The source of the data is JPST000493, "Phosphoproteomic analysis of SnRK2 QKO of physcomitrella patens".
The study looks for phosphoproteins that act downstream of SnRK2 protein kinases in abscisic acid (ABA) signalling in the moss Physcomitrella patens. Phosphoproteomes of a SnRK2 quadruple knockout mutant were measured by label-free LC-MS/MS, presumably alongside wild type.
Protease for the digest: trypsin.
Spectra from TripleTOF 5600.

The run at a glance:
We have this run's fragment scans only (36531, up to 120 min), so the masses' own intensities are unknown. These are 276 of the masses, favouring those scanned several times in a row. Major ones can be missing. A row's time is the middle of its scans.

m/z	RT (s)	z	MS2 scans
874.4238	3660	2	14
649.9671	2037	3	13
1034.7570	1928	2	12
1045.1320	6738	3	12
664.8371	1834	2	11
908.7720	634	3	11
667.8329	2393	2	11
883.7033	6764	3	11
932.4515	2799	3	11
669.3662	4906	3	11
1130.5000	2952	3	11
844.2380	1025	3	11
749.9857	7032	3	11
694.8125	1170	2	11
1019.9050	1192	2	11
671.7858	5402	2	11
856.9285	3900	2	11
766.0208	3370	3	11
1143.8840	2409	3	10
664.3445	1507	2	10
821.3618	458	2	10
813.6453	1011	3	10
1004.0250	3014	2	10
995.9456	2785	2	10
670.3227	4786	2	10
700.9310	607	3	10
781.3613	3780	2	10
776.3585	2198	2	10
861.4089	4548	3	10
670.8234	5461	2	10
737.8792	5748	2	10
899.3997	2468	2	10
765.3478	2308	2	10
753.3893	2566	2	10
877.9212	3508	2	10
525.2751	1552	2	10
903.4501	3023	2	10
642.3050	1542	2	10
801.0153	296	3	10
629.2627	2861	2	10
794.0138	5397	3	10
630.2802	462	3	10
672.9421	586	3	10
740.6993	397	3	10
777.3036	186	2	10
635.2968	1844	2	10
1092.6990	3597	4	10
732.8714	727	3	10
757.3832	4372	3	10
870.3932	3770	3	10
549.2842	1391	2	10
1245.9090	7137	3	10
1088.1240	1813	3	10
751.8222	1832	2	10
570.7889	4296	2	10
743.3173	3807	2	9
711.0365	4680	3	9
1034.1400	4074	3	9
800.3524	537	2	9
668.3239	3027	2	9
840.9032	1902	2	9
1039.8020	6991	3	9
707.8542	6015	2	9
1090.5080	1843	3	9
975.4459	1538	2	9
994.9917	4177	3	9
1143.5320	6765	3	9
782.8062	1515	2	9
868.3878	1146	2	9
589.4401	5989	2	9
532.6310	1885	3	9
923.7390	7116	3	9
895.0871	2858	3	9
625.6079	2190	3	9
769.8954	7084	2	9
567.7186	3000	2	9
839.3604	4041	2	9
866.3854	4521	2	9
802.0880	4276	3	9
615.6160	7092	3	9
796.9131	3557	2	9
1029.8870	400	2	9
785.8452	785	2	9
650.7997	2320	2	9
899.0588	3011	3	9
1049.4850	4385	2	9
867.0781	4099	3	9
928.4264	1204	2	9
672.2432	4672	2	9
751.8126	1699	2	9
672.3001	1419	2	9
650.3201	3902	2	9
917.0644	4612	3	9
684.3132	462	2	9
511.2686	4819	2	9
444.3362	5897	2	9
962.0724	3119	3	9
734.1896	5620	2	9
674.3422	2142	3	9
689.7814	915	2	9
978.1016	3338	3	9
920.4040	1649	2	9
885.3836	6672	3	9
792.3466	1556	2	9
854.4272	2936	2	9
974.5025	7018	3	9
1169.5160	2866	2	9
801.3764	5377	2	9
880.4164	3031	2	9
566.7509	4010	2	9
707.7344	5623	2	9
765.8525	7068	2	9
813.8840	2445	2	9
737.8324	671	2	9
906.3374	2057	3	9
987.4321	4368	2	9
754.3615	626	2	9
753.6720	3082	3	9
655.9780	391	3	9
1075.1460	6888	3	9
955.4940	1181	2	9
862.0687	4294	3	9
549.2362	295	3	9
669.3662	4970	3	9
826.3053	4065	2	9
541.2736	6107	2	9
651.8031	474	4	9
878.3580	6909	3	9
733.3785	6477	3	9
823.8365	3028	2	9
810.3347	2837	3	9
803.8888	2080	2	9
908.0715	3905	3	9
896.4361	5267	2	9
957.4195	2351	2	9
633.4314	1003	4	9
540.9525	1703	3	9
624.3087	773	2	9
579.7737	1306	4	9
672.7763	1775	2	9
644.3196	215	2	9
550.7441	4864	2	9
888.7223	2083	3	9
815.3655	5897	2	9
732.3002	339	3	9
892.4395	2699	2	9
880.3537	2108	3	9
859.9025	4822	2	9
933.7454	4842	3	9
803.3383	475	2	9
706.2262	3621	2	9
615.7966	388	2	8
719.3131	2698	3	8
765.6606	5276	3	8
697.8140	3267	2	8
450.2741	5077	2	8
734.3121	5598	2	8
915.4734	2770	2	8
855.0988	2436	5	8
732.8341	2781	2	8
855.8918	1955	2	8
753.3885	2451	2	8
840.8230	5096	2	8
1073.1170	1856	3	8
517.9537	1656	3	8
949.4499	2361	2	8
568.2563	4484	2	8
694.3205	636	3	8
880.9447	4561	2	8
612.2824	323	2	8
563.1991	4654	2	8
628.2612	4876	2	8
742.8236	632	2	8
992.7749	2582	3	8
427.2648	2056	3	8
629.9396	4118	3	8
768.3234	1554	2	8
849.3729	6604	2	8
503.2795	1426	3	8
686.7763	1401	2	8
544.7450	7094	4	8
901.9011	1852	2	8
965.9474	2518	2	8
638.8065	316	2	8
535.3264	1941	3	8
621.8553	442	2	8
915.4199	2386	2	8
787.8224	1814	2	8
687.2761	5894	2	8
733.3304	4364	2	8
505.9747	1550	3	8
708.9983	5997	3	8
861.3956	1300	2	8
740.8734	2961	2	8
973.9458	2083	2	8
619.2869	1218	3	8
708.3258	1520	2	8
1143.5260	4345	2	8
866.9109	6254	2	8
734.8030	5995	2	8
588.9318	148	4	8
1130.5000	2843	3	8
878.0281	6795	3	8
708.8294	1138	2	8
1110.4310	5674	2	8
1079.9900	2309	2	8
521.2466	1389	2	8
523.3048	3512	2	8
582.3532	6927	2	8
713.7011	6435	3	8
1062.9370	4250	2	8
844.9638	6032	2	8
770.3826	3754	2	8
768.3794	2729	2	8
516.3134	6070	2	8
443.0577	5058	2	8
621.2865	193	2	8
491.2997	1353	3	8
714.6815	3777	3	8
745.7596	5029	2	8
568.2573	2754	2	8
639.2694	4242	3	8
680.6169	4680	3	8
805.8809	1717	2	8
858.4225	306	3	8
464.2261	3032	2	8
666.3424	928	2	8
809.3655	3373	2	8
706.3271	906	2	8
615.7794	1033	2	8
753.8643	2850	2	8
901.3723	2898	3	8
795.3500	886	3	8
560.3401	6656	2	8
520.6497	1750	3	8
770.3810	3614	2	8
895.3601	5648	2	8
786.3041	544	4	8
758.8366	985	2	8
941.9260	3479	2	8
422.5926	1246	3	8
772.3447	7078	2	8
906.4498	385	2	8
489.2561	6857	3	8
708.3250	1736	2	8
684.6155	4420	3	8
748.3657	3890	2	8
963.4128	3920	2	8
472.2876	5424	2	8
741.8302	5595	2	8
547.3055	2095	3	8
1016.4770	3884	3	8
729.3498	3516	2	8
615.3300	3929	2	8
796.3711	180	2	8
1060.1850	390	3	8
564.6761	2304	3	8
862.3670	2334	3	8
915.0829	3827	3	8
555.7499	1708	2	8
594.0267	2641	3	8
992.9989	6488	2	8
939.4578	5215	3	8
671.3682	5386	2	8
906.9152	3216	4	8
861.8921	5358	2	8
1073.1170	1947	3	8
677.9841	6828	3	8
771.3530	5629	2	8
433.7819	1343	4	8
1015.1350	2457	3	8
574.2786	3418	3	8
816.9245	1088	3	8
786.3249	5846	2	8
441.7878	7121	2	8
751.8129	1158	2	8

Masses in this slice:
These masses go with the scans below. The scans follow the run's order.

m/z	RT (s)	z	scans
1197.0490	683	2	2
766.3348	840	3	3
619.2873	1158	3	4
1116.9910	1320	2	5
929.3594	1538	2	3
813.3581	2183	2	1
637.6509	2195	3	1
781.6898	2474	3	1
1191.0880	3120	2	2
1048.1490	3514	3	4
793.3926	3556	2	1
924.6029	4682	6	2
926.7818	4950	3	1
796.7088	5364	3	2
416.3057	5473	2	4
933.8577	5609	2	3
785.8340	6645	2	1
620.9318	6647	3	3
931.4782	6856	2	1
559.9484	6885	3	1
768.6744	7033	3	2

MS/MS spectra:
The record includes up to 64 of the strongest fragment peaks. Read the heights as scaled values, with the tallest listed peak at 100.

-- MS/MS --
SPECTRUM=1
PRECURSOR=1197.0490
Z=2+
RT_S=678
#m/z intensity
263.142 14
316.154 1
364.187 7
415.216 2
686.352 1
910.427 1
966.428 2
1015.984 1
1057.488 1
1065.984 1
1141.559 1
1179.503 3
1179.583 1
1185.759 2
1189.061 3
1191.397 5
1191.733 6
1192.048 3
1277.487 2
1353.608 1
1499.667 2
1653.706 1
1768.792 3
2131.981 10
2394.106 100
Peak annotations: {"y2+ +PF": 263.14, "y3+ +T": 364.19, "b3+ +SEV": 316.15, "b4+ +V": 415.22, "b8+": 910.43, "b18++": 1065.98, "y8-H2O+": 966.43, "b18-NH3++": 1057.49}
ID: SEVVGQFYDDLRNEDYVTPF
Est. probability: 90%

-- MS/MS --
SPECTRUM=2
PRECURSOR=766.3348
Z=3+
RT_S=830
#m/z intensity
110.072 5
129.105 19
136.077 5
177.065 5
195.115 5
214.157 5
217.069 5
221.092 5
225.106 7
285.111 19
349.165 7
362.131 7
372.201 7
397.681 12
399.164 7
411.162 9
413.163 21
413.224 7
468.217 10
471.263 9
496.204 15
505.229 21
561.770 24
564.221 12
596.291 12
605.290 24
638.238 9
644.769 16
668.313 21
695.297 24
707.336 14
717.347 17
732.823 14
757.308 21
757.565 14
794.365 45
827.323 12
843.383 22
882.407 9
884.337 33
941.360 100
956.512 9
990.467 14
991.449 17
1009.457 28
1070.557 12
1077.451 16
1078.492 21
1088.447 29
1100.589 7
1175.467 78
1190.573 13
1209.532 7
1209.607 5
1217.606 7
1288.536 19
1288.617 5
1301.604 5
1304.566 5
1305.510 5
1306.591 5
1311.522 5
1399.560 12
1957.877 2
Peak annotations: {"y3+ +S(ph)PK": 411.16, "y7+": 827.32, "y8+ +G": 884.34, "y9+ +G": 941.36, "y10+ +F": 1088.45, "y11+ +S": 1175.47, "y12+ +I": 1288.54, "y12++": 644.77, "b3+ +M(ox)HQ": 413.16, "b7+": 695.30, "b8+ +V": 794.37, "b8++": 397.68, "b10+ +SQ": 1009.46, "b10++": 505.23, "b11++ +I": 561.77, "b12++ +S": 605.29, "b14++ +FG": 707.34, "y5-H3PO4+": 471.26, "y9-H3PO4+": 843.38, "y10-H3PO4+": 990.47, "y12-H3PO4+": 1190.57, "y13-NH3+": 1399.56, "b3-CH4SO+": 349.17, "b5-NH3+": 564.22, "b10-H2O+": 991.45, "b12-H2O++": 596.29, "immonium H": 110.07}
ID: M(ox)HQPAGGVSQISFGGEESAS(ph)PK
Est. probability: 90%
Could also be: M(ox)HQPAGGVSQISFGGEES(ph)ASPK, 5%
The site of the modification is ambiguous.

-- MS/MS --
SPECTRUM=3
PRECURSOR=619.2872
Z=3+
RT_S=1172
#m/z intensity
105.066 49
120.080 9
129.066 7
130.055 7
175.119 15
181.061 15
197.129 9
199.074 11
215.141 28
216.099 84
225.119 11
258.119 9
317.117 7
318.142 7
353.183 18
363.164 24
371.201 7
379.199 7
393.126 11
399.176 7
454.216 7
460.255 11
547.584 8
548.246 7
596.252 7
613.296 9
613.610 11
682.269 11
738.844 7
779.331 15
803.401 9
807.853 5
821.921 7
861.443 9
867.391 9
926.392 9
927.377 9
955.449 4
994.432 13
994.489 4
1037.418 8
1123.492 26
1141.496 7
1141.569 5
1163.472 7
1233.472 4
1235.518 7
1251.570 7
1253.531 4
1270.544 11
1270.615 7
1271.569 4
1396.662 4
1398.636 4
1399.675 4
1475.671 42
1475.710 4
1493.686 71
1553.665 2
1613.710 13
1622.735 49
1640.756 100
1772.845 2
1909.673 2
Peak annotations: no ion series assigned
ID: none found

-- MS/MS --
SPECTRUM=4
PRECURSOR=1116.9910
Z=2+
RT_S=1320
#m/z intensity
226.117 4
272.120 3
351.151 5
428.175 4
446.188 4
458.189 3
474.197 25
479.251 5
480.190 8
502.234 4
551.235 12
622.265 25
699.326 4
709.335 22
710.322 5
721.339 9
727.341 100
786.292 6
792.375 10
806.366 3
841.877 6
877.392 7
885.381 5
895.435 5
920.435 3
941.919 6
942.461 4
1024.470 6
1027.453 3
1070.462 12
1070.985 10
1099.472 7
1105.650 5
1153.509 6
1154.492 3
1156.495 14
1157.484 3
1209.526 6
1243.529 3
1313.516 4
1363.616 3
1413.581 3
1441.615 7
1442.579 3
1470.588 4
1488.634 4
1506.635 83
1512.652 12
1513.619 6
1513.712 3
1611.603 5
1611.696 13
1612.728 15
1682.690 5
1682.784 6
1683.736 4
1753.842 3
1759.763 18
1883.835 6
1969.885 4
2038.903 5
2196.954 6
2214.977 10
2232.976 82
Peak annotations: {"y4+": 351.15, "y5+ +E": 480.19, "y6+ +A": 551.24, "y7+ +A": 622.27, "y8+ +V": 721.34, "y9+ +A": 792.38, "y11+ +GA": 920.44, "y13+ +EC(cam)": 1209.53, "y16+ +PAE": 1506.64, "y19+ +PGV": 1759.76, "b4+": 474.20, "b7+ +PGV": 727.34, "b9+ +PA": 895.44, "b10+ +E": 1024.47, "b11+ +E": 1153.51, "b14+ +C(cam)GA": 1441.62, "b15+ +A": 1512.65, "b16+ +V": 1611.70, "b17+ +A": 1682.78, "b20+ +AES": 1969.89, "y16-H2O+": 1488.63, "b7-H2O+": 709.34, "b7-NH3+": 710.32, "b21-H2O+": 2038.90, "parent+": 2232.98, "int(PQ)": 226.12}
ID: M(ox)TPQPGVPAEEC(cam)GAAVAAESSTG
Est. probability: 99%

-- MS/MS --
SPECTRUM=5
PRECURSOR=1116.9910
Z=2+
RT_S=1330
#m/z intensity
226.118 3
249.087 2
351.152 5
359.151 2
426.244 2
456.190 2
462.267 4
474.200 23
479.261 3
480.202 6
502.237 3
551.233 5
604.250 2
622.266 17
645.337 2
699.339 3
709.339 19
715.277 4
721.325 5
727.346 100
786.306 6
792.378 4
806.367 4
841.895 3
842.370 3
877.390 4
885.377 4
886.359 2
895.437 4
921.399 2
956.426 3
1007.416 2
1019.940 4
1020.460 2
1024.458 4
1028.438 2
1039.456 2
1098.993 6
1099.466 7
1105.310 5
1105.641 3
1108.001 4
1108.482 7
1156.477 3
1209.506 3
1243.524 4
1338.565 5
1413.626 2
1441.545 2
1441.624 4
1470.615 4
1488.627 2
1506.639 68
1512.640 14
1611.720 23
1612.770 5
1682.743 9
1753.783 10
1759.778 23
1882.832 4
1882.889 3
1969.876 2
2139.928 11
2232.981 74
The same precursor as scan 4 and at about the same time. Recurring here: that scan's y5+, y6+, y7+, y8+, y9+, y13+, y16+ and y19+.
Peak annotations: {"y4+": 351.15, "y5+ +E": 480.20, "y6+ +A": 551.23, "y7+ +A": 622.27, "y8+ +V": 721.33, "y9+ +A": 792.38, "y13+": 1209.51, "y14+ +E": 1338.57, "y16+ +PA": 1506.64, "y19+ +PGV": 1759.78, "b2+ +M(ox)T": 249.09, "b4+ +PQ": 474.20, "b7+ +PGV": 727.35, "b9+ +PA": 895.44, "b10+ +E": 1024.46, "b14+": 1441.62, "b15+ +A": 1512.64, "b16+ +V": 1611.72, "b17+ +A": 1682.74, "b18+ +A": 1753.78, "b19+ +E": 1882.83, "b20+ +S": 1969.88, "y7-H2O+": 604.25, "y16-H2O+": 1488.63, "b4-H2O+": 456.19, "b7-H2O+": 709.34, "b22-H2O+": 2139.93, "parent-H2O++": 1108.00, "parent-NH3++": 1108.48, "parent+": 2232.98, "int(PQ)": 226.12, "int(PQPGV)": 479.26}
ID: M(ox)TPQPGVPAEEC(cam)GAAVAAESSTG
Est. probability: 99%

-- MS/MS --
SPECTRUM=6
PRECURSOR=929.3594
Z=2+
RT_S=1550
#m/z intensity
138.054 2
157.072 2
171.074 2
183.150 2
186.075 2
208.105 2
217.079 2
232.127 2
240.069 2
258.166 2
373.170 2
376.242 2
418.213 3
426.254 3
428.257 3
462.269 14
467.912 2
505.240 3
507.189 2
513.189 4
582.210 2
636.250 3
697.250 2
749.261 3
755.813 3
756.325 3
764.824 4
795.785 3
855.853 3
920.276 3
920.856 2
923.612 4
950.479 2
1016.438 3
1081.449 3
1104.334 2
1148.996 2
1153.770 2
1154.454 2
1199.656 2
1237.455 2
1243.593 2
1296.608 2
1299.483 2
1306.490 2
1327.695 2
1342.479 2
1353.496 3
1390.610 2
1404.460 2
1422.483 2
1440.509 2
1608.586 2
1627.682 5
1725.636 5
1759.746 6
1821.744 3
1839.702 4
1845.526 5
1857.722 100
Peak annotations: {"y2+ +VN": 232.13, "y3+ +W": 418.21, "y4+ +S": 505.24, "y9+": 1016.44, "y12+ +GAV": 1243.59, "y13+ +M(ox)": 1390.61, "b14+": 1353.50, "b15+ +S": 1440.51, "b17+ +WV": 1725.64, "b13-H3PO4+": 1154.45, "b15-H2O+": 1422.48, "b16-H2O+": 1608.59, "b16-H3PO4++": 764.82, "b17-H3PO4+": 1627.68, "parent-NH3++": 920.86, "parent+": 1857.72}
ID: GGS(ph)GEM(ox)GAVSHDATSWVN
Est. probability: 85%

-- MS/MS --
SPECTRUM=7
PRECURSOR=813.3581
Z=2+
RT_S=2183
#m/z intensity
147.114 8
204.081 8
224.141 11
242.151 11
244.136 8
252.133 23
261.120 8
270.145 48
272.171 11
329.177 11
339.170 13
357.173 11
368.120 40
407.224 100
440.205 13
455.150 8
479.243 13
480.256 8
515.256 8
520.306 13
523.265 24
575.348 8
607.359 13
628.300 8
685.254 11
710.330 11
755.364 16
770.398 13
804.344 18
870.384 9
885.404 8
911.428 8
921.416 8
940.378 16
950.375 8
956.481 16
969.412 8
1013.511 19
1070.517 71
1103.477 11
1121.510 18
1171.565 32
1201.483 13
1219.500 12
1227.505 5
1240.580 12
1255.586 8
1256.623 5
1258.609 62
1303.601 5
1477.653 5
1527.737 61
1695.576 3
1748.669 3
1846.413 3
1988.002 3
Peak annotations: {"y1+ +K": 147.11, "y3+ +PY": 407.22, "y4+ +L": 520.31, "y6+ +YS": 770.40, "y8+ +DA": 956.48, "y9+ +G": 1013.51, "y10+ +G": 1070.52, "y11+ +T": 1171.57, "y12+ +S": 1258.61, "b3+ +S(ph)SL": 368.12, "b4+ +S": 455.15, "b12+": 1219.50, "y12-H2O+": 1240.58, "b3-H3PO4+": 270.15, "b4-H3PO4+": 357.17, "b6-H3PO4+": 515.26, "b12-H3PO4+": 1121.51, "b12-H2O+": 1201.48, "parent-H2O++": 804.34}
ID: S(ph)SLSTGGDAYSLPYK
Est. probability: 55%
Could also be: SS(ph)LSTGGDAYSLPYK, 45%
The site of the modification is ambiguous.

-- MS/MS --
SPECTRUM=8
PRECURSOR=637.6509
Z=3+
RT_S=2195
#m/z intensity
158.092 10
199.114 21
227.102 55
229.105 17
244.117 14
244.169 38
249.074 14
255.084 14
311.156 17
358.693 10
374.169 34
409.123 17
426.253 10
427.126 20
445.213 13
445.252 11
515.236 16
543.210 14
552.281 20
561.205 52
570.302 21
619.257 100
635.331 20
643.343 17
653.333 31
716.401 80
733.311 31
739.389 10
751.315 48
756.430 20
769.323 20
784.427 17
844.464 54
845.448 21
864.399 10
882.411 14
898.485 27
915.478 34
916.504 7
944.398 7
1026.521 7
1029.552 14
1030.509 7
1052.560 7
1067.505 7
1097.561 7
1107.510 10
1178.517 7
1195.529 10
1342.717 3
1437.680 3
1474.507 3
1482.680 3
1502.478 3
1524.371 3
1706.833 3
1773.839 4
Peak annotations: {"y2+ +PK": 244.17, "y6+": 716.40, "y8+ +GA": 844.46, "y9+ +A": 915.48, "y10+ +N": 1029.55, "b7+": 769.32, "b8+ +L": 882.41, "b10+ +NA": 1067.51, "b12+ +GA": 1195.53, "b4-H3PO4+": 426.25, "b6-H3PO4+": 570.30, "b7-H2O+": 751.32, "b8-H3PO4+": 784.43, "b8-H2O+": 864.40, "b9-H3PO4+": 898.49, "b11-H3PO4+": 1026.52, "b12-H3PO4+": 1097.56, "b12-NH3+": 1178.52, "int(APEF)": 445.21}
ID: RSLS(ph)GSTLNAGAPEFVPK
Est. probability: 50%
Could also be: RS(ph)LSGSTLNAGAPEFVPK, 35%; RSLSGS(ph)TLNAGAPEFVPK, 10%
The site of the modification is ambiguous.

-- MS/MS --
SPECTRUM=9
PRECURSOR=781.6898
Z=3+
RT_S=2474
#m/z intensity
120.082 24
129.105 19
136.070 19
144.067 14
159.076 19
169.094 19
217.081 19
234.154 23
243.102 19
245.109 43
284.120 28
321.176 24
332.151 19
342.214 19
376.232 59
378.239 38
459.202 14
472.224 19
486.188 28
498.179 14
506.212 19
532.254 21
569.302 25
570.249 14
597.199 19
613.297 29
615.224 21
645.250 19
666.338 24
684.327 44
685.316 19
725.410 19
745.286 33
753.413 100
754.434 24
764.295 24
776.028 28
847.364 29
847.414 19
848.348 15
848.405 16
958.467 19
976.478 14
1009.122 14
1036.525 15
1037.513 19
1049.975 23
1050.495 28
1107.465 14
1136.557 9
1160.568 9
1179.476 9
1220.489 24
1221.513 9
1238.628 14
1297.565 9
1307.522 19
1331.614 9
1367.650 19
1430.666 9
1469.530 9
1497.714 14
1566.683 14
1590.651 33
Peak annotations: {"y3+ +SSK": 321.18, "y6+ +AEY": 684.33, "y10+": 1220.49, "y11+ +S": 1307.52, "y14+ +PGE": 1590.65, "b2+ +AP": 169.09, "b7+": 753.41, "b10+ +PGE": 1036.53, "b13+ +SDE": 1367.65, "y11-H2O++": 645.25, "int(PGESDE)": 615.22}
ID: APITQ(deam)QLPGESDEEYAEYSSK
Est. probability: 30%
Could also be: APITQQ(deam)LPGESDEEYAEYSSK, 25%
The site of the modification is ambiguous.

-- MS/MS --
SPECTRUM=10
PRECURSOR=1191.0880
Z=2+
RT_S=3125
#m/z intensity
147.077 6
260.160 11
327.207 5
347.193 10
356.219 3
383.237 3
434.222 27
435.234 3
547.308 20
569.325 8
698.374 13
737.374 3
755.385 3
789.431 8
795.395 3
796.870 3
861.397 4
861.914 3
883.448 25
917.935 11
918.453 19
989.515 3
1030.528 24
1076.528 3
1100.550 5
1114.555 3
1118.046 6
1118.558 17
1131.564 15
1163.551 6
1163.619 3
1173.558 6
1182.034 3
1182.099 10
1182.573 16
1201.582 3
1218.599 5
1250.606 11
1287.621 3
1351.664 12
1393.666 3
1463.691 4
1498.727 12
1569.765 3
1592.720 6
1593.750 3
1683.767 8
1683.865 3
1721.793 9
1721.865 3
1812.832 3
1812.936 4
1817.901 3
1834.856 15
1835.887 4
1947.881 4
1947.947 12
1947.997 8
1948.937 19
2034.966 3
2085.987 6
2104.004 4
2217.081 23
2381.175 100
Peak annotations: {"y1+ +Q": 147.08, "y2+ +L": 260.16, "y3+ +S": 347.19, "y4+ +S": 434.22, "y5+ +L": 547.31, "y7+ +EI": 789.43, "y9+ +AE": 989.52, "y10+ +S": 1076.53, "y12+ +SS": 1250.61, "y13+ +T": 1351.66, "y14+ +F": 1498.73, "y15+ +A": 1569.77, "y18+ +EGG": 1812.83, "b3+ +VLN": 327.21, "b5+ +LE": 569.33, "b6+ +E": 698.37, "b7+ +G": 755.39, "b9+ +GA": 883.45, "b10+ +F": 1030.53, "b11+ +T": 1131.56, "b12+ +S": 1218.60, "b15+ +SSA": 1463.69, "b16+ +E": 1592.72, "b17+ +E": 1721.79, "b18+ +I": 1834.86, "b19+ +L": 1947.95, "b20+ +S": 2034.97, "b7-H2O+": 737.37, "b8-NH3+": 795.40, "b11-NH3+": 1114.56, "b12-NH3+": 1201.58, "b13-H2O+": 1287.62, "b21-H2O+": 2104.00, "b22-H2O+": 2217.08, "parent-H2O++": 1182.10, "parent-NH3++": 1182.57, "parent+": 2381.18, "int(EIL)": 356.22, "b19+ 13C": 1948.94}
ID: VLNLEEGGAFTSSSAEEILSSLQ
Est. probability: 99%

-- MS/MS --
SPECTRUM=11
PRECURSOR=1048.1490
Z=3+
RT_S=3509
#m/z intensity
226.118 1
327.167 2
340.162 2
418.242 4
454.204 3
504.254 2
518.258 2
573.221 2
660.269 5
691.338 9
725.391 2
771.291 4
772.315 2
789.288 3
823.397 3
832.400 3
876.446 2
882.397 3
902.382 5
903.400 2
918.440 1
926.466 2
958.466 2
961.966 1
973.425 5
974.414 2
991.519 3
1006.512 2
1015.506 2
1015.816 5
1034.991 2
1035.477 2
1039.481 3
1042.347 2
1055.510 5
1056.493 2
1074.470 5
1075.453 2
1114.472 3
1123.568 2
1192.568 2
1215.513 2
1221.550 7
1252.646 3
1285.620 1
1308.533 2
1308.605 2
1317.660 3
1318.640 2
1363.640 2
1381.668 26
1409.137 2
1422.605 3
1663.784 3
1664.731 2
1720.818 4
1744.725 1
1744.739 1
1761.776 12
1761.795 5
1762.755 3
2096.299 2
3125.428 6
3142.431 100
Peak annotations: {"y5+": 573.22, "y6+ +S": 660.27, "y7+ +E": 789.29, "y8+ +L": 902.38, "y9+ +A": 973.43, "y10+ +T": 1074.47, "y11+ +F": 1221.55, "y13+ +NS": 1422.61, "y15+ +NQ": 1664.73, "y16+ +P": 1761.78, "b3+ +TPQ": 327.17, "b9+": 1006.51, "b11+ +M(ox)V": 1252.65, "b12+ +E": 1381.67, "b12++": 691.34, "b15+ +PNQ": 1720.82, "b18++ +NSF": 1034.99, "b23++": 1285.62, "y7-H2O+": 771.29, "y11-H3PO4+": 1123.57, "y16-H3PO4+": 1663.78, "y16-NH3+": 1744.74, "y16-H3PO4++": 832.40, "b5-NH3+": 504.25, "b12-H2O+": 1363.64, "parent-H3PO4+++": 1015.51, "parent+": 3142.43, "int(PNQ)": 340.16, "int(PNQN)": 454.20}
ID: TPQPPKLEDM(ox)VEPNQNSFTALESGTS(ph)TK
Est. probability: 40%
Could also be: TPQPPKLEDM(ox)VEPNQNSFTALESGTST(ph)K, 25%; TPQPPKLEDM(ox)VEPNQNSFTALESGT(ph)STK, 20%
The site of the modification is ambiguous.

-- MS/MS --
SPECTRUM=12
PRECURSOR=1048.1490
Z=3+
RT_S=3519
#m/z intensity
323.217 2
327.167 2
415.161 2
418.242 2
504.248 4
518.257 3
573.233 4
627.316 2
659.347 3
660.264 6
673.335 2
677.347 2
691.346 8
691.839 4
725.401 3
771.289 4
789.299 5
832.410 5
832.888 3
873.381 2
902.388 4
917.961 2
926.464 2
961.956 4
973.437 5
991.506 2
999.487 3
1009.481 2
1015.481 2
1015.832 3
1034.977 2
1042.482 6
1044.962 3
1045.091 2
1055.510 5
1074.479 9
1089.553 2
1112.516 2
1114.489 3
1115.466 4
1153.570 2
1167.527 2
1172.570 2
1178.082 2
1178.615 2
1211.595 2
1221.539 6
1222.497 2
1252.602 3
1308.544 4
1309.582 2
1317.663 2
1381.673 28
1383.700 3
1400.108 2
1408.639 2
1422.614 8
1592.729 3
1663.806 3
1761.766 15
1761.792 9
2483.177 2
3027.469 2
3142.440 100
Peak annotations: {"y3+ +S(ph)TK": 415.16, "y5+ +GT": 573.23, "y6+ +S": 660.26, "y7+ +E": 789.30, "y8+ +L": 902.39, "y9+ +A": 973.44, "y10+ +T": 1074.48, "y11+ +F": 1221.54, "y13+ +NS": 1422.61, "y16+ +PNQ": 1761.77, "y25++": 1408.64, "b3+ +TPQ": 327.17, "b10+": 1153.57, "b11+ +V": 1252.60, "b12+ +E": 1381.67, "b12++": 691.35, "b18++": 1034.98, "b22+": 2483.18, "y7-H2O+": 771.29, "y16-H3PO4+": 1663.81, "y16-H3PO4++": 832.41, "y25-NH3++": 1400.11, "b5-NH3+": 504.25, "b10-CH4SO+": 1089.55, "b12-CH4SO+": 1317.66, "b20-NH3++": 1112.52, "parent-H3PO4+++": 1015.48, "parent-NH3+++": 1042.48, "parent+": 3142.44}
ID: TPQPPKLEDM(ox)VEPNQNSFTALESGTS(ph)TK
Est. probability: 55%
Could also be: TPQPPKLEDM(ox)VEPNQNSFTALESGTST(ph)K, 30%; TPQPPKLEDM(ox)VEPNQNSFTALESGT(ph)STK, 5%
The site of the modification is ambiguous.

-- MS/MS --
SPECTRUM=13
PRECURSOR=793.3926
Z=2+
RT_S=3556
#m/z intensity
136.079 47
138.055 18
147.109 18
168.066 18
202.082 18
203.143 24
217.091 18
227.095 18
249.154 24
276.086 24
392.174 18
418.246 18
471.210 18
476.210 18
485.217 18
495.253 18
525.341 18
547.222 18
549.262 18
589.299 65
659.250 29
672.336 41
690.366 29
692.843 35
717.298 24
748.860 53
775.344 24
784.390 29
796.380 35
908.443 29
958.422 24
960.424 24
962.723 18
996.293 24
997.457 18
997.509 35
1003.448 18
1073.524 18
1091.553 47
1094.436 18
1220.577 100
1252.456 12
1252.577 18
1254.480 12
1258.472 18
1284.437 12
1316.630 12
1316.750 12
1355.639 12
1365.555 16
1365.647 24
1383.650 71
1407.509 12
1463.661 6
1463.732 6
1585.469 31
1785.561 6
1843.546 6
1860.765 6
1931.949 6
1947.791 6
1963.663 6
Peak annotations: {"y4+": 495.25, "b5+": 476.21, "b6+ +I": 589.30, "b11+": 1091.55, "b12+ +E": 1220.58, "b13+ +Y": 1383.65, "b7-H2O+": 672.34, "b11-H2O+": 1073.52, "b13-H2O+": 1365.65, "parent-H2O++": 784.39}
ID: ISM(ox)AGITTSNVEYLA
Est. probability: 70%

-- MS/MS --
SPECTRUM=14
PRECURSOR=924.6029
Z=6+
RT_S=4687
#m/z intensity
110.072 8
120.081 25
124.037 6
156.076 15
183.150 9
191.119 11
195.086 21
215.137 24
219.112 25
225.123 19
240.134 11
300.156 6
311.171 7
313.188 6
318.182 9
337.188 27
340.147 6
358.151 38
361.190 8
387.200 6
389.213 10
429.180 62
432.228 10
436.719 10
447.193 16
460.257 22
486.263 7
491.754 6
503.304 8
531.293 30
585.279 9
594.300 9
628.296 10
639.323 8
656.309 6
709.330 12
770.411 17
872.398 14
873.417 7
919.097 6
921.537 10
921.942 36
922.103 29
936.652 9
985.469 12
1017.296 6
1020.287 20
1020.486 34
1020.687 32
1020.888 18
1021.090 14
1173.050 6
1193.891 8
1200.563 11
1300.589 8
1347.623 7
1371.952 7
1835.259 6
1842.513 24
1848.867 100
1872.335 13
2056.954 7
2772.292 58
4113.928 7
Peak annotations: no ion series assigned
ID: none found

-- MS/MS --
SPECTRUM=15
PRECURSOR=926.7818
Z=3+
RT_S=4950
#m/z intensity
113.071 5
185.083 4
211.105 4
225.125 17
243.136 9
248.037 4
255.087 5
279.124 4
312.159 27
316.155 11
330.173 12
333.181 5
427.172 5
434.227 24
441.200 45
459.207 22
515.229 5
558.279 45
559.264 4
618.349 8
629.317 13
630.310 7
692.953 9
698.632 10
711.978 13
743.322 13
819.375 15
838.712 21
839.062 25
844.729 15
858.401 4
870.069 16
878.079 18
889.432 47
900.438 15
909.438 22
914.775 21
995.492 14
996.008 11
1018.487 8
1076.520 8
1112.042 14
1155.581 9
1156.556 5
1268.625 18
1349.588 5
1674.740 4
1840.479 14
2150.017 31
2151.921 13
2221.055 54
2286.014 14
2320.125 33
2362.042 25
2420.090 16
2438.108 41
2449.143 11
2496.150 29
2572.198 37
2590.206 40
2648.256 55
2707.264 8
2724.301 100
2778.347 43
Peak annotations: {"y3+ +ADK": 333.18, "y4+ +T": 434.23, "y6+ +AI": 618.35, "y10+": 1018.49, "y11+ +H": 1155.58, "y12+ +L": 1268.63, "y18++": 995.49, "y19+ +C(cam)": 2150.02, "y20+ +A": 2221.06, "y21+ +V": 2320.13, "y22+ +E": 2449.14, "b2+ +(ac)-SI": 243.14, "b4+ +SE": 459.21, "b5+ +V": 558.28, "b6+ +A": 629.32, "y3-NH3+": 316.16, "b2-H2O+": 225.13, "b3-H2O+": 312.16, "b4-H2O+": 441.20}
ID: (ac)-SISEVAC(cam)TYAC(cam)LILHDDGIAITADK
Est. probability: 99%

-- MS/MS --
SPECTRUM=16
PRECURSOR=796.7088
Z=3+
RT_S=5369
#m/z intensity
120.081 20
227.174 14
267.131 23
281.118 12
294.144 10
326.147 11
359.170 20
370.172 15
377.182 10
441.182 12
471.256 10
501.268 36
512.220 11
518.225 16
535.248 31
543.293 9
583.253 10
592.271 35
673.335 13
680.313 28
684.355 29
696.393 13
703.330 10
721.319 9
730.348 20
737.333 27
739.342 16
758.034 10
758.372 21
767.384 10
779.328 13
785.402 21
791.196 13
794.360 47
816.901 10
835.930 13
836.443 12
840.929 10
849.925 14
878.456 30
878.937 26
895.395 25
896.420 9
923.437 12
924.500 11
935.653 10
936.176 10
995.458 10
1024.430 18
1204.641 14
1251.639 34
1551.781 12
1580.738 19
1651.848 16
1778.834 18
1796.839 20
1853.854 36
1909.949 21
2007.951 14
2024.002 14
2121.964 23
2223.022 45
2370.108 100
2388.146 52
Peak annotations: {"y2+ +TF": 267.13, "y5+ +PGN": 535.25, "y6+ +G": 592.27, "y7+ +F": 739.34, "y9+ +PS": 923.44, "b3+ +RSD": 359.17, "b5+ +AI": 543.29, "b7+ +LE": 785.40, "b8++ +R": 471.26, "b15+": 1796.84, "b16+ +G": 1853.85, "b18+ +PG": 2007.95, "b19+ +N": 2121.96, "b20+ +T": 2223.02, "y5-NH3+": 518.23, "y7-H2O+": 721.32, "b8-NH3+": 924.50, "b11-H3PO4+": 1204.64, "b12-H3PO4++": 684.36, "b14-H3PO4+": 1551.78, "b15-H2O+": 1778.83, "b15-H3PO4++": 849.93, "b16-H3PO4++": 878.46, "b18-H3PO4+": 1909.95, "b18-H2O++": 995.46, "b19-H3PO4+": 2024.00, "int(IL)": 227.17, "int(GPGN)": 326.15, "int(PGNT)": 370.17, "immonium F": 120.08}
ID: RSDAILERPPS(ph)YPSFGPGNTF
Est. probability: 98%

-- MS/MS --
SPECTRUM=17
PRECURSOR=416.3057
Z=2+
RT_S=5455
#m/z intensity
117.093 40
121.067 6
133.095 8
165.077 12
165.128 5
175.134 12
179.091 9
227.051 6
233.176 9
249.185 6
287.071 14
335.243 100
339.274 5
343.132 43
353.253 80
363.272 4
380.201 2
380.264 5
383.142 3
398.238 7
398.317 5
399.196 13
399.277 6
Peak annotations: no ion series assigned
ID: not identified

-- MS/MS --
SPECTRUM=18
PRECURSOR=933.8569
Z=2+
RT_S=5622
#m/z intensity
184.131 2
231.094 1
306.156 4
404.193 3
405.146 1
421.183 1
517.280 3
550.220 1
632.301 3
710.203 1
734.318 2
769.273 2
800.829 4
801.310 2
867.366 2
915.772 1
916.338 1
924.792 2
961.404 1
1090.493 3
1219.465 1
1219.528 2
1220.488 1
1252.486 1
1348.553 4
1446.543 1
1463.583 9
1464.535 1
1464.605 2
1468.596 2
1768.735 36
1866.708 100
Peak annotations: {"y3+ +NDR": 404.19, "y4+ +I": 517.28, "y5+ +D": 632.30, "y8+ +EEA": 961.40, "y9+ +E": 1090.49, "y10+ +E": 1219.53, "y11+ +E": 1348.55, "y12+ +D": 1463.58, "y13++ +H": 800.83, "y12-NH3+": 1446.54, "b3-H3PO4+": 306.16, "b4-H3PO4+": 421.18, "b5-H3PO4+": 550.22, "b11-H3PO4+": 1252.49, "parent+": 1866.71}
ID: S(ph)VHDEEEEEADINDR
Est. probability: 99%

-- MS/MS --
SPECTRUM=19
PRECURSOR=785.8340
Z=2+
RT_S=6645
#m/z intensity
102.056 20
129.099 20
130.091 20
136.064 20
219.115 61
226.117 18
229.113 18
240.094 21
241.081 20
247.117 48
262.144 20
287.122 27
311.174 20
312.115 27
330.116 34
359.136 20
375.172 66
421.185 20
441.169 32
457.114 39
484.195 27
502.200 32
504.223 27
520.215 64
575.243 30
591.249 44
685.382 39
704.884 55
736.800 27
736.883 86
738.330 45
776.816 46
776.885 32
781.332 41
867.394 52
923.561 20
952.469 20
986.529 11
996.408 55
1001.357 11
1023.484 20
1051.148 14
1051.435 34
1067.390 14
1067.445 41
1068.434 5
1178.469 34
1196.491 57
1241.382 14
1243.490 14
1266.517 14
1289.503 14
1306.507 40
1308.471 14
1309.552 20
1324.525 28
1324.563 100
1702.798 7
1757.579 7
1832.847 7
Peak annotations: {"y2+ +DK": 262.14, "y4+ +EE": 520.22, "y6+ +FA": 738.33, "y8+ +EE": 996.41, "y9+ +A": 1067.45, "y10+ +E": 1196.49, "y11+ +Q": 1324.56, "b3+ +M(ox)VQ": 375.17, "b5+ +EA": 575.24, "b9+": 1051.44, "y10-H2O+": 1178.47, "a2+": 219.12, "parent-H2O++": 776.82, "immonium E": 102.06}
ID: M(ox)VQEAEEFAEEDK
Est. probability: 99%

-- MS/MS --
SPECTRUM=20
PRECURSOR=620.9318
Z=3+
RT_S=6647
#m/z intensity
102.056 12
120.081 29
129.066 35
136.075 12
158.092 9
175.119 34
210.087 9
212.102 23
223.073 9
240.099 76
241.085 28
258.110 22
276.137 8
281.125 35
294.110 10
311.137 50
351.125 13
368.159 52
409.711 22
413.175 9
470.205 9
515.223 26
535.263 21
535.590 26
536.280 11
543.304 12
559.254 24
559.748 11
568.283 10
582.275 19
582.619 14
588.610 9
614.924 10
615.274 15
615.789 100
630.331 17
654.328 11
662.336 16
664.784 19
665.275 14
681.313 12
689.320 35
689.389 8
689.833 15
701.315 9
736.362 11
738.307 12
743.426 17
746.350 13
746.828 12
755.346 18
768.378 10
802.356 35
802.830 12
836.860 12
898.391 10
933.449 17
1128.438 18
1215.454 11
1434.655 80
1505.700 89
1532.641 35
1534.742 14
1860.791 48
Peak annotations: {"y1+ +R": 175.12, "y6++": 409.71, "y7+ +D": 933.45, "y9+ +S(ph)D": 1215.45, "y10++ +L": 664.78, "y11++ +F": 738.31, "y12+ +G": 1532.64, "y13++ +A": 802.36, "b2+ +EQ": 258.11, "y1-NH3+": 158.09, "y4-NH3+": 543.30, "y9-H3PO4++": 559.25, "y10-H3PO4++": 615.79, "y11-H3PO4++": 689.32, "y12-H3PO4+": 1434.66, "y13-H3PO4+": 1505.70, "b2-H2O+": 240.10, "b2-NH3+": 241.09, "b3-H2O+": 311.14, "b4-H2O+": 368.16, "b5-H2O+": 515.22, "a1+": 102.06, "parent-H2O+++": 614.92, "parent+": 1860.79, "int(AG)": 129.07, "int(AGF)": 276.14, "immonium F": 120.08}
ID: EQAGFLS(ph)DDEEQTRR
Est. probability: 98%

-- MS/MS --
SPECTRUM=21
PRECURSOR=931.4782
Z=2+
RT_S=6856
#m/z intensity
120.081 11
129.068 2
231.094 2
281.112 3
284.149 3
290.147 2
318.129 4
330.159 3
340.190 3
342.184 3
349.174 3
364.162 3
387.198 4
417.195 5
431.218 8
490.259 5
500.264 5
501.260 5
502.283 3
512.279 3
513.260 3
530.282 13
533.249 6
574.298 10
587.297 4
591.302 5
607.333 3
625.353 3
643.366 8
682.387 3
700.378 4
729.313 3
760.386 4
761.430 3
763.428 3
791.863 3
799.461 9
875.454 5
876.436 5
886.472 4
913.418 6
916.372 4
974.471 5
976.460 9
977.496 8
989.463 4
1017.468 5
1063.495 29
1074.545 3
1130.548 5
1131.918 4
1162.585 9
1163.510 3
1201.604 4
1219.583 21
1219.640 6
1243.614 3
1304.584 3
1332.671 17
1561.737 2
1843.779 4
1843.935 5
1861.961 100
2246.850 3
Peak annotations: {"y3+ +HLA": 340.19, "y5+ +FS": 574.30, "y7+ +SV": 760.39, "y9+ +TD": 976.46, "y10+ +S": 1063.50, "y11+ +V": 1162.59, "y12+ +G": 1219.58, "y13+ +I": 1332.67, "b4+": 431.22, "b5+ +V": 530.28, "b6+ +I": 643.37, "b7+ +G": 700.38, "b8+ +V": 799.46, "b9+ +S": 886.47, "y12-H2O+": 1201.60, "b5-H2O+": 512.28, "b6-H2O+": 625.35, "b7-H2O+": 682.39, "a5+": 502.28, "int(STE)": 318.13, "int(STEV)": 417.20, "immonium F": 120.08}
ID: LSTEVIGVSTDSVFSHLA
Est. probability: 90%

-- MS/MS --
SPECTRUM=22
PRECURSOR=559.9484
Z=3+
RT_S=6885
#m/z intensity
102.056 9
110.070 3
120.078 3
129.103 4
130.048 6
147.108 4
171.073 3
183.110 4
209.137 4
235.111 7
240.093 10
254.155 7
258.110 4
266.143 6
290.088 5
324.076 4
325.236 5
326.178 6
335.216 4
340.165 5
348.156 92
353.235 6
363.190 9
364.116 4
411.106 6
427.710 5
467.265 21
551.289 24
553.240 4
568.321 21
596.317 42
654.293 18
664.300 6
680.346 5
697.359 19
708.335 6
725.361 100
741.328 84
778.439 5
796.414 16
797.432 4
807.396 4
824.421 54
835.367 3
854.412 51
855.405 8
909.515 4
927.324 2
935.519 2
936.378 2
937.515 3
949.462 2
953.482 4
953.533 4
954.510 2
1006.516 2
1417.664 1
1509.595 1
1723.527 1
Peak annotations: {"y6++": 363.19, "y7+ +V": 824.42, "b6+": 725.36, "b7+ +E": 854.41, "b8+ +V": 953.48, "y1-H2O+": 129.10, "y6-NH3+": 708.34, "y7-NH3+": 807.40, "b2-H3PO4+": 183.11, "b9-H2O+": 1006.52, "int(AFE)": 348.16, "immonium E": 102.06, "immonium F": 120.08}
ID: IS(ph)ILAFEVANT(ph)IVK
Est. probability: 70%

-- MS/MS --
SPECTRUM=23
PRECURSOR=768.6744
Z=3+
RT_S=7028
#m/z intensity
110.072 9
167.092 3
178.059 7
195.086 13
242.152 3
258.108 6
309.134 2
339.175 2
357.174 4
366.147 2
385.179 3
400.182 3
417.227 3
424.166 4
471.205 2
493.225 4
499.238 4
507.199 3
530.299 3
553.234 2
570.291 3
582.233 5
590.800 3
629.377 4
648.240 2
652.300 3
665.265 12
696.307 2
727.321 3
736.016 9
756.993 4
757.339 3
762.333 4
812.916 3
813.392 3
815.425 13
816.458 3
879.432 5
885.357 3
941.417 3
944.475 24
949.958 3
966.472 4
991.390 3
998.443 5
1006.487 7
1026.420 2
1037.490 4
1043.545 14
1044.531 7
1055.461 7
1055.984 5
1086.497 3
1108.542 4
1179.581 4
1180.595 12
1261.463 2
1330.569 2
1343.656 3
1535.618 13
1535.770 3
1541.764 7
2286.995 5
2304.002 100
Peak annotations: {"y3+ +QNR": 417.23, "y4+ +I": 530.30, "y5+ +V": 629.38, "y7+ +GE": 815.43, "y8+ +E": 944.48, "y9+ +V": 1043.55, "y10+ +H": 1180.60, "y10++": 590.80, "y11+ +Y": 1343.66, "y13+ +PT": 1541.76, "y17++": 998.44, "y18++ +N": 1055.46, "b2+ +GH": 195.09, "b3+ +N": 309.13, "b6+ +DTG": 582.23, "b11+": 1261.46, "y14-H3PO4++": 812.92, "y18-H3PO4++": 1006.49, "b5-H2O+": 507.20, "b7-H3PO4+": 665.27, "b10-H3PO4+": 1026.42, "b13-H3PO4++": 696.31, "a2+": 167.09, "parent-H3PO4+++": 736.02, "parent+": 2304.00, "immonium H": 110.07}
ID: GHNDTGT(ph)PTYHVEGEVIQNR
Est. probability: 95%

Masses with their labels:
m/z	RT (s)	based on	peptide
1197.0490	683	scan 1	SEVVGQFYDDLRNEDYVTPF
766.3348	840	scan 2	M(ox)HQPAGGVSQISFGGEESAS(ph)PK (site uncertain)
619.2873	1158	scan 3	unknown
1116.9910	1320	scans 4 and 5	M(ox)TPQPGVPAEEC(cam)GAAVAAESSTG
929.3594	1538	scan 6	GGS(ph)GEM(ox)GAVSHDATSWVN
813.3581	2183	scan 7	S(ph)SLSTGGDAYSLPYK (site uncertain)
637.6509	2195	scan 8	RSLS(ph)GSTLNAGAPEFVPK (site uncertain)
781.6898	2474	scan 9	APITQ(deam)QLPGESDEEYAEYSSK (only a guess)
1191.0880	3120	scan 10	VLNLEEGGAFTSSSAEEILSSLQ
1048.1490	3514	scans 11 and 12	TPQPPKLEDM(ox)VEPNQNSFTALESGTS(ph)TK (site uncertain)
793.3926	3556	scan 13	ISM(ox)AGITTSNVEYLA (uncertain)
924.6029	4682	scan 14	unknown
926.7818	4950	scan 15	(ac)-SISEVAC(cam)TYAC(cam)LILHDDGIAITADK
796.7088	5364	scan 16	RSDAILERPPS(ph)YPSFGPGNTF
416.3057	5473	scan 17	unknown
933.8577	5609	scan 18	S(ph)VHDEEEEEADINDR
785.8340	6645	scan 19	M(ox)VQEAEEFAEEDK
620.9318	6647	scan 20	EQAGFLS(ph)DDEEQTRR
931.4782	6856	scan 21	LSTEVIGVSTDSVFSHLA
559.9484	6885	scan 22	IS(ph)ILAFEVANT(ph)IVK (uncertain)
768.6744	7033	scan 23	GHNDTGT(ph)PTYHVEGEVIQNR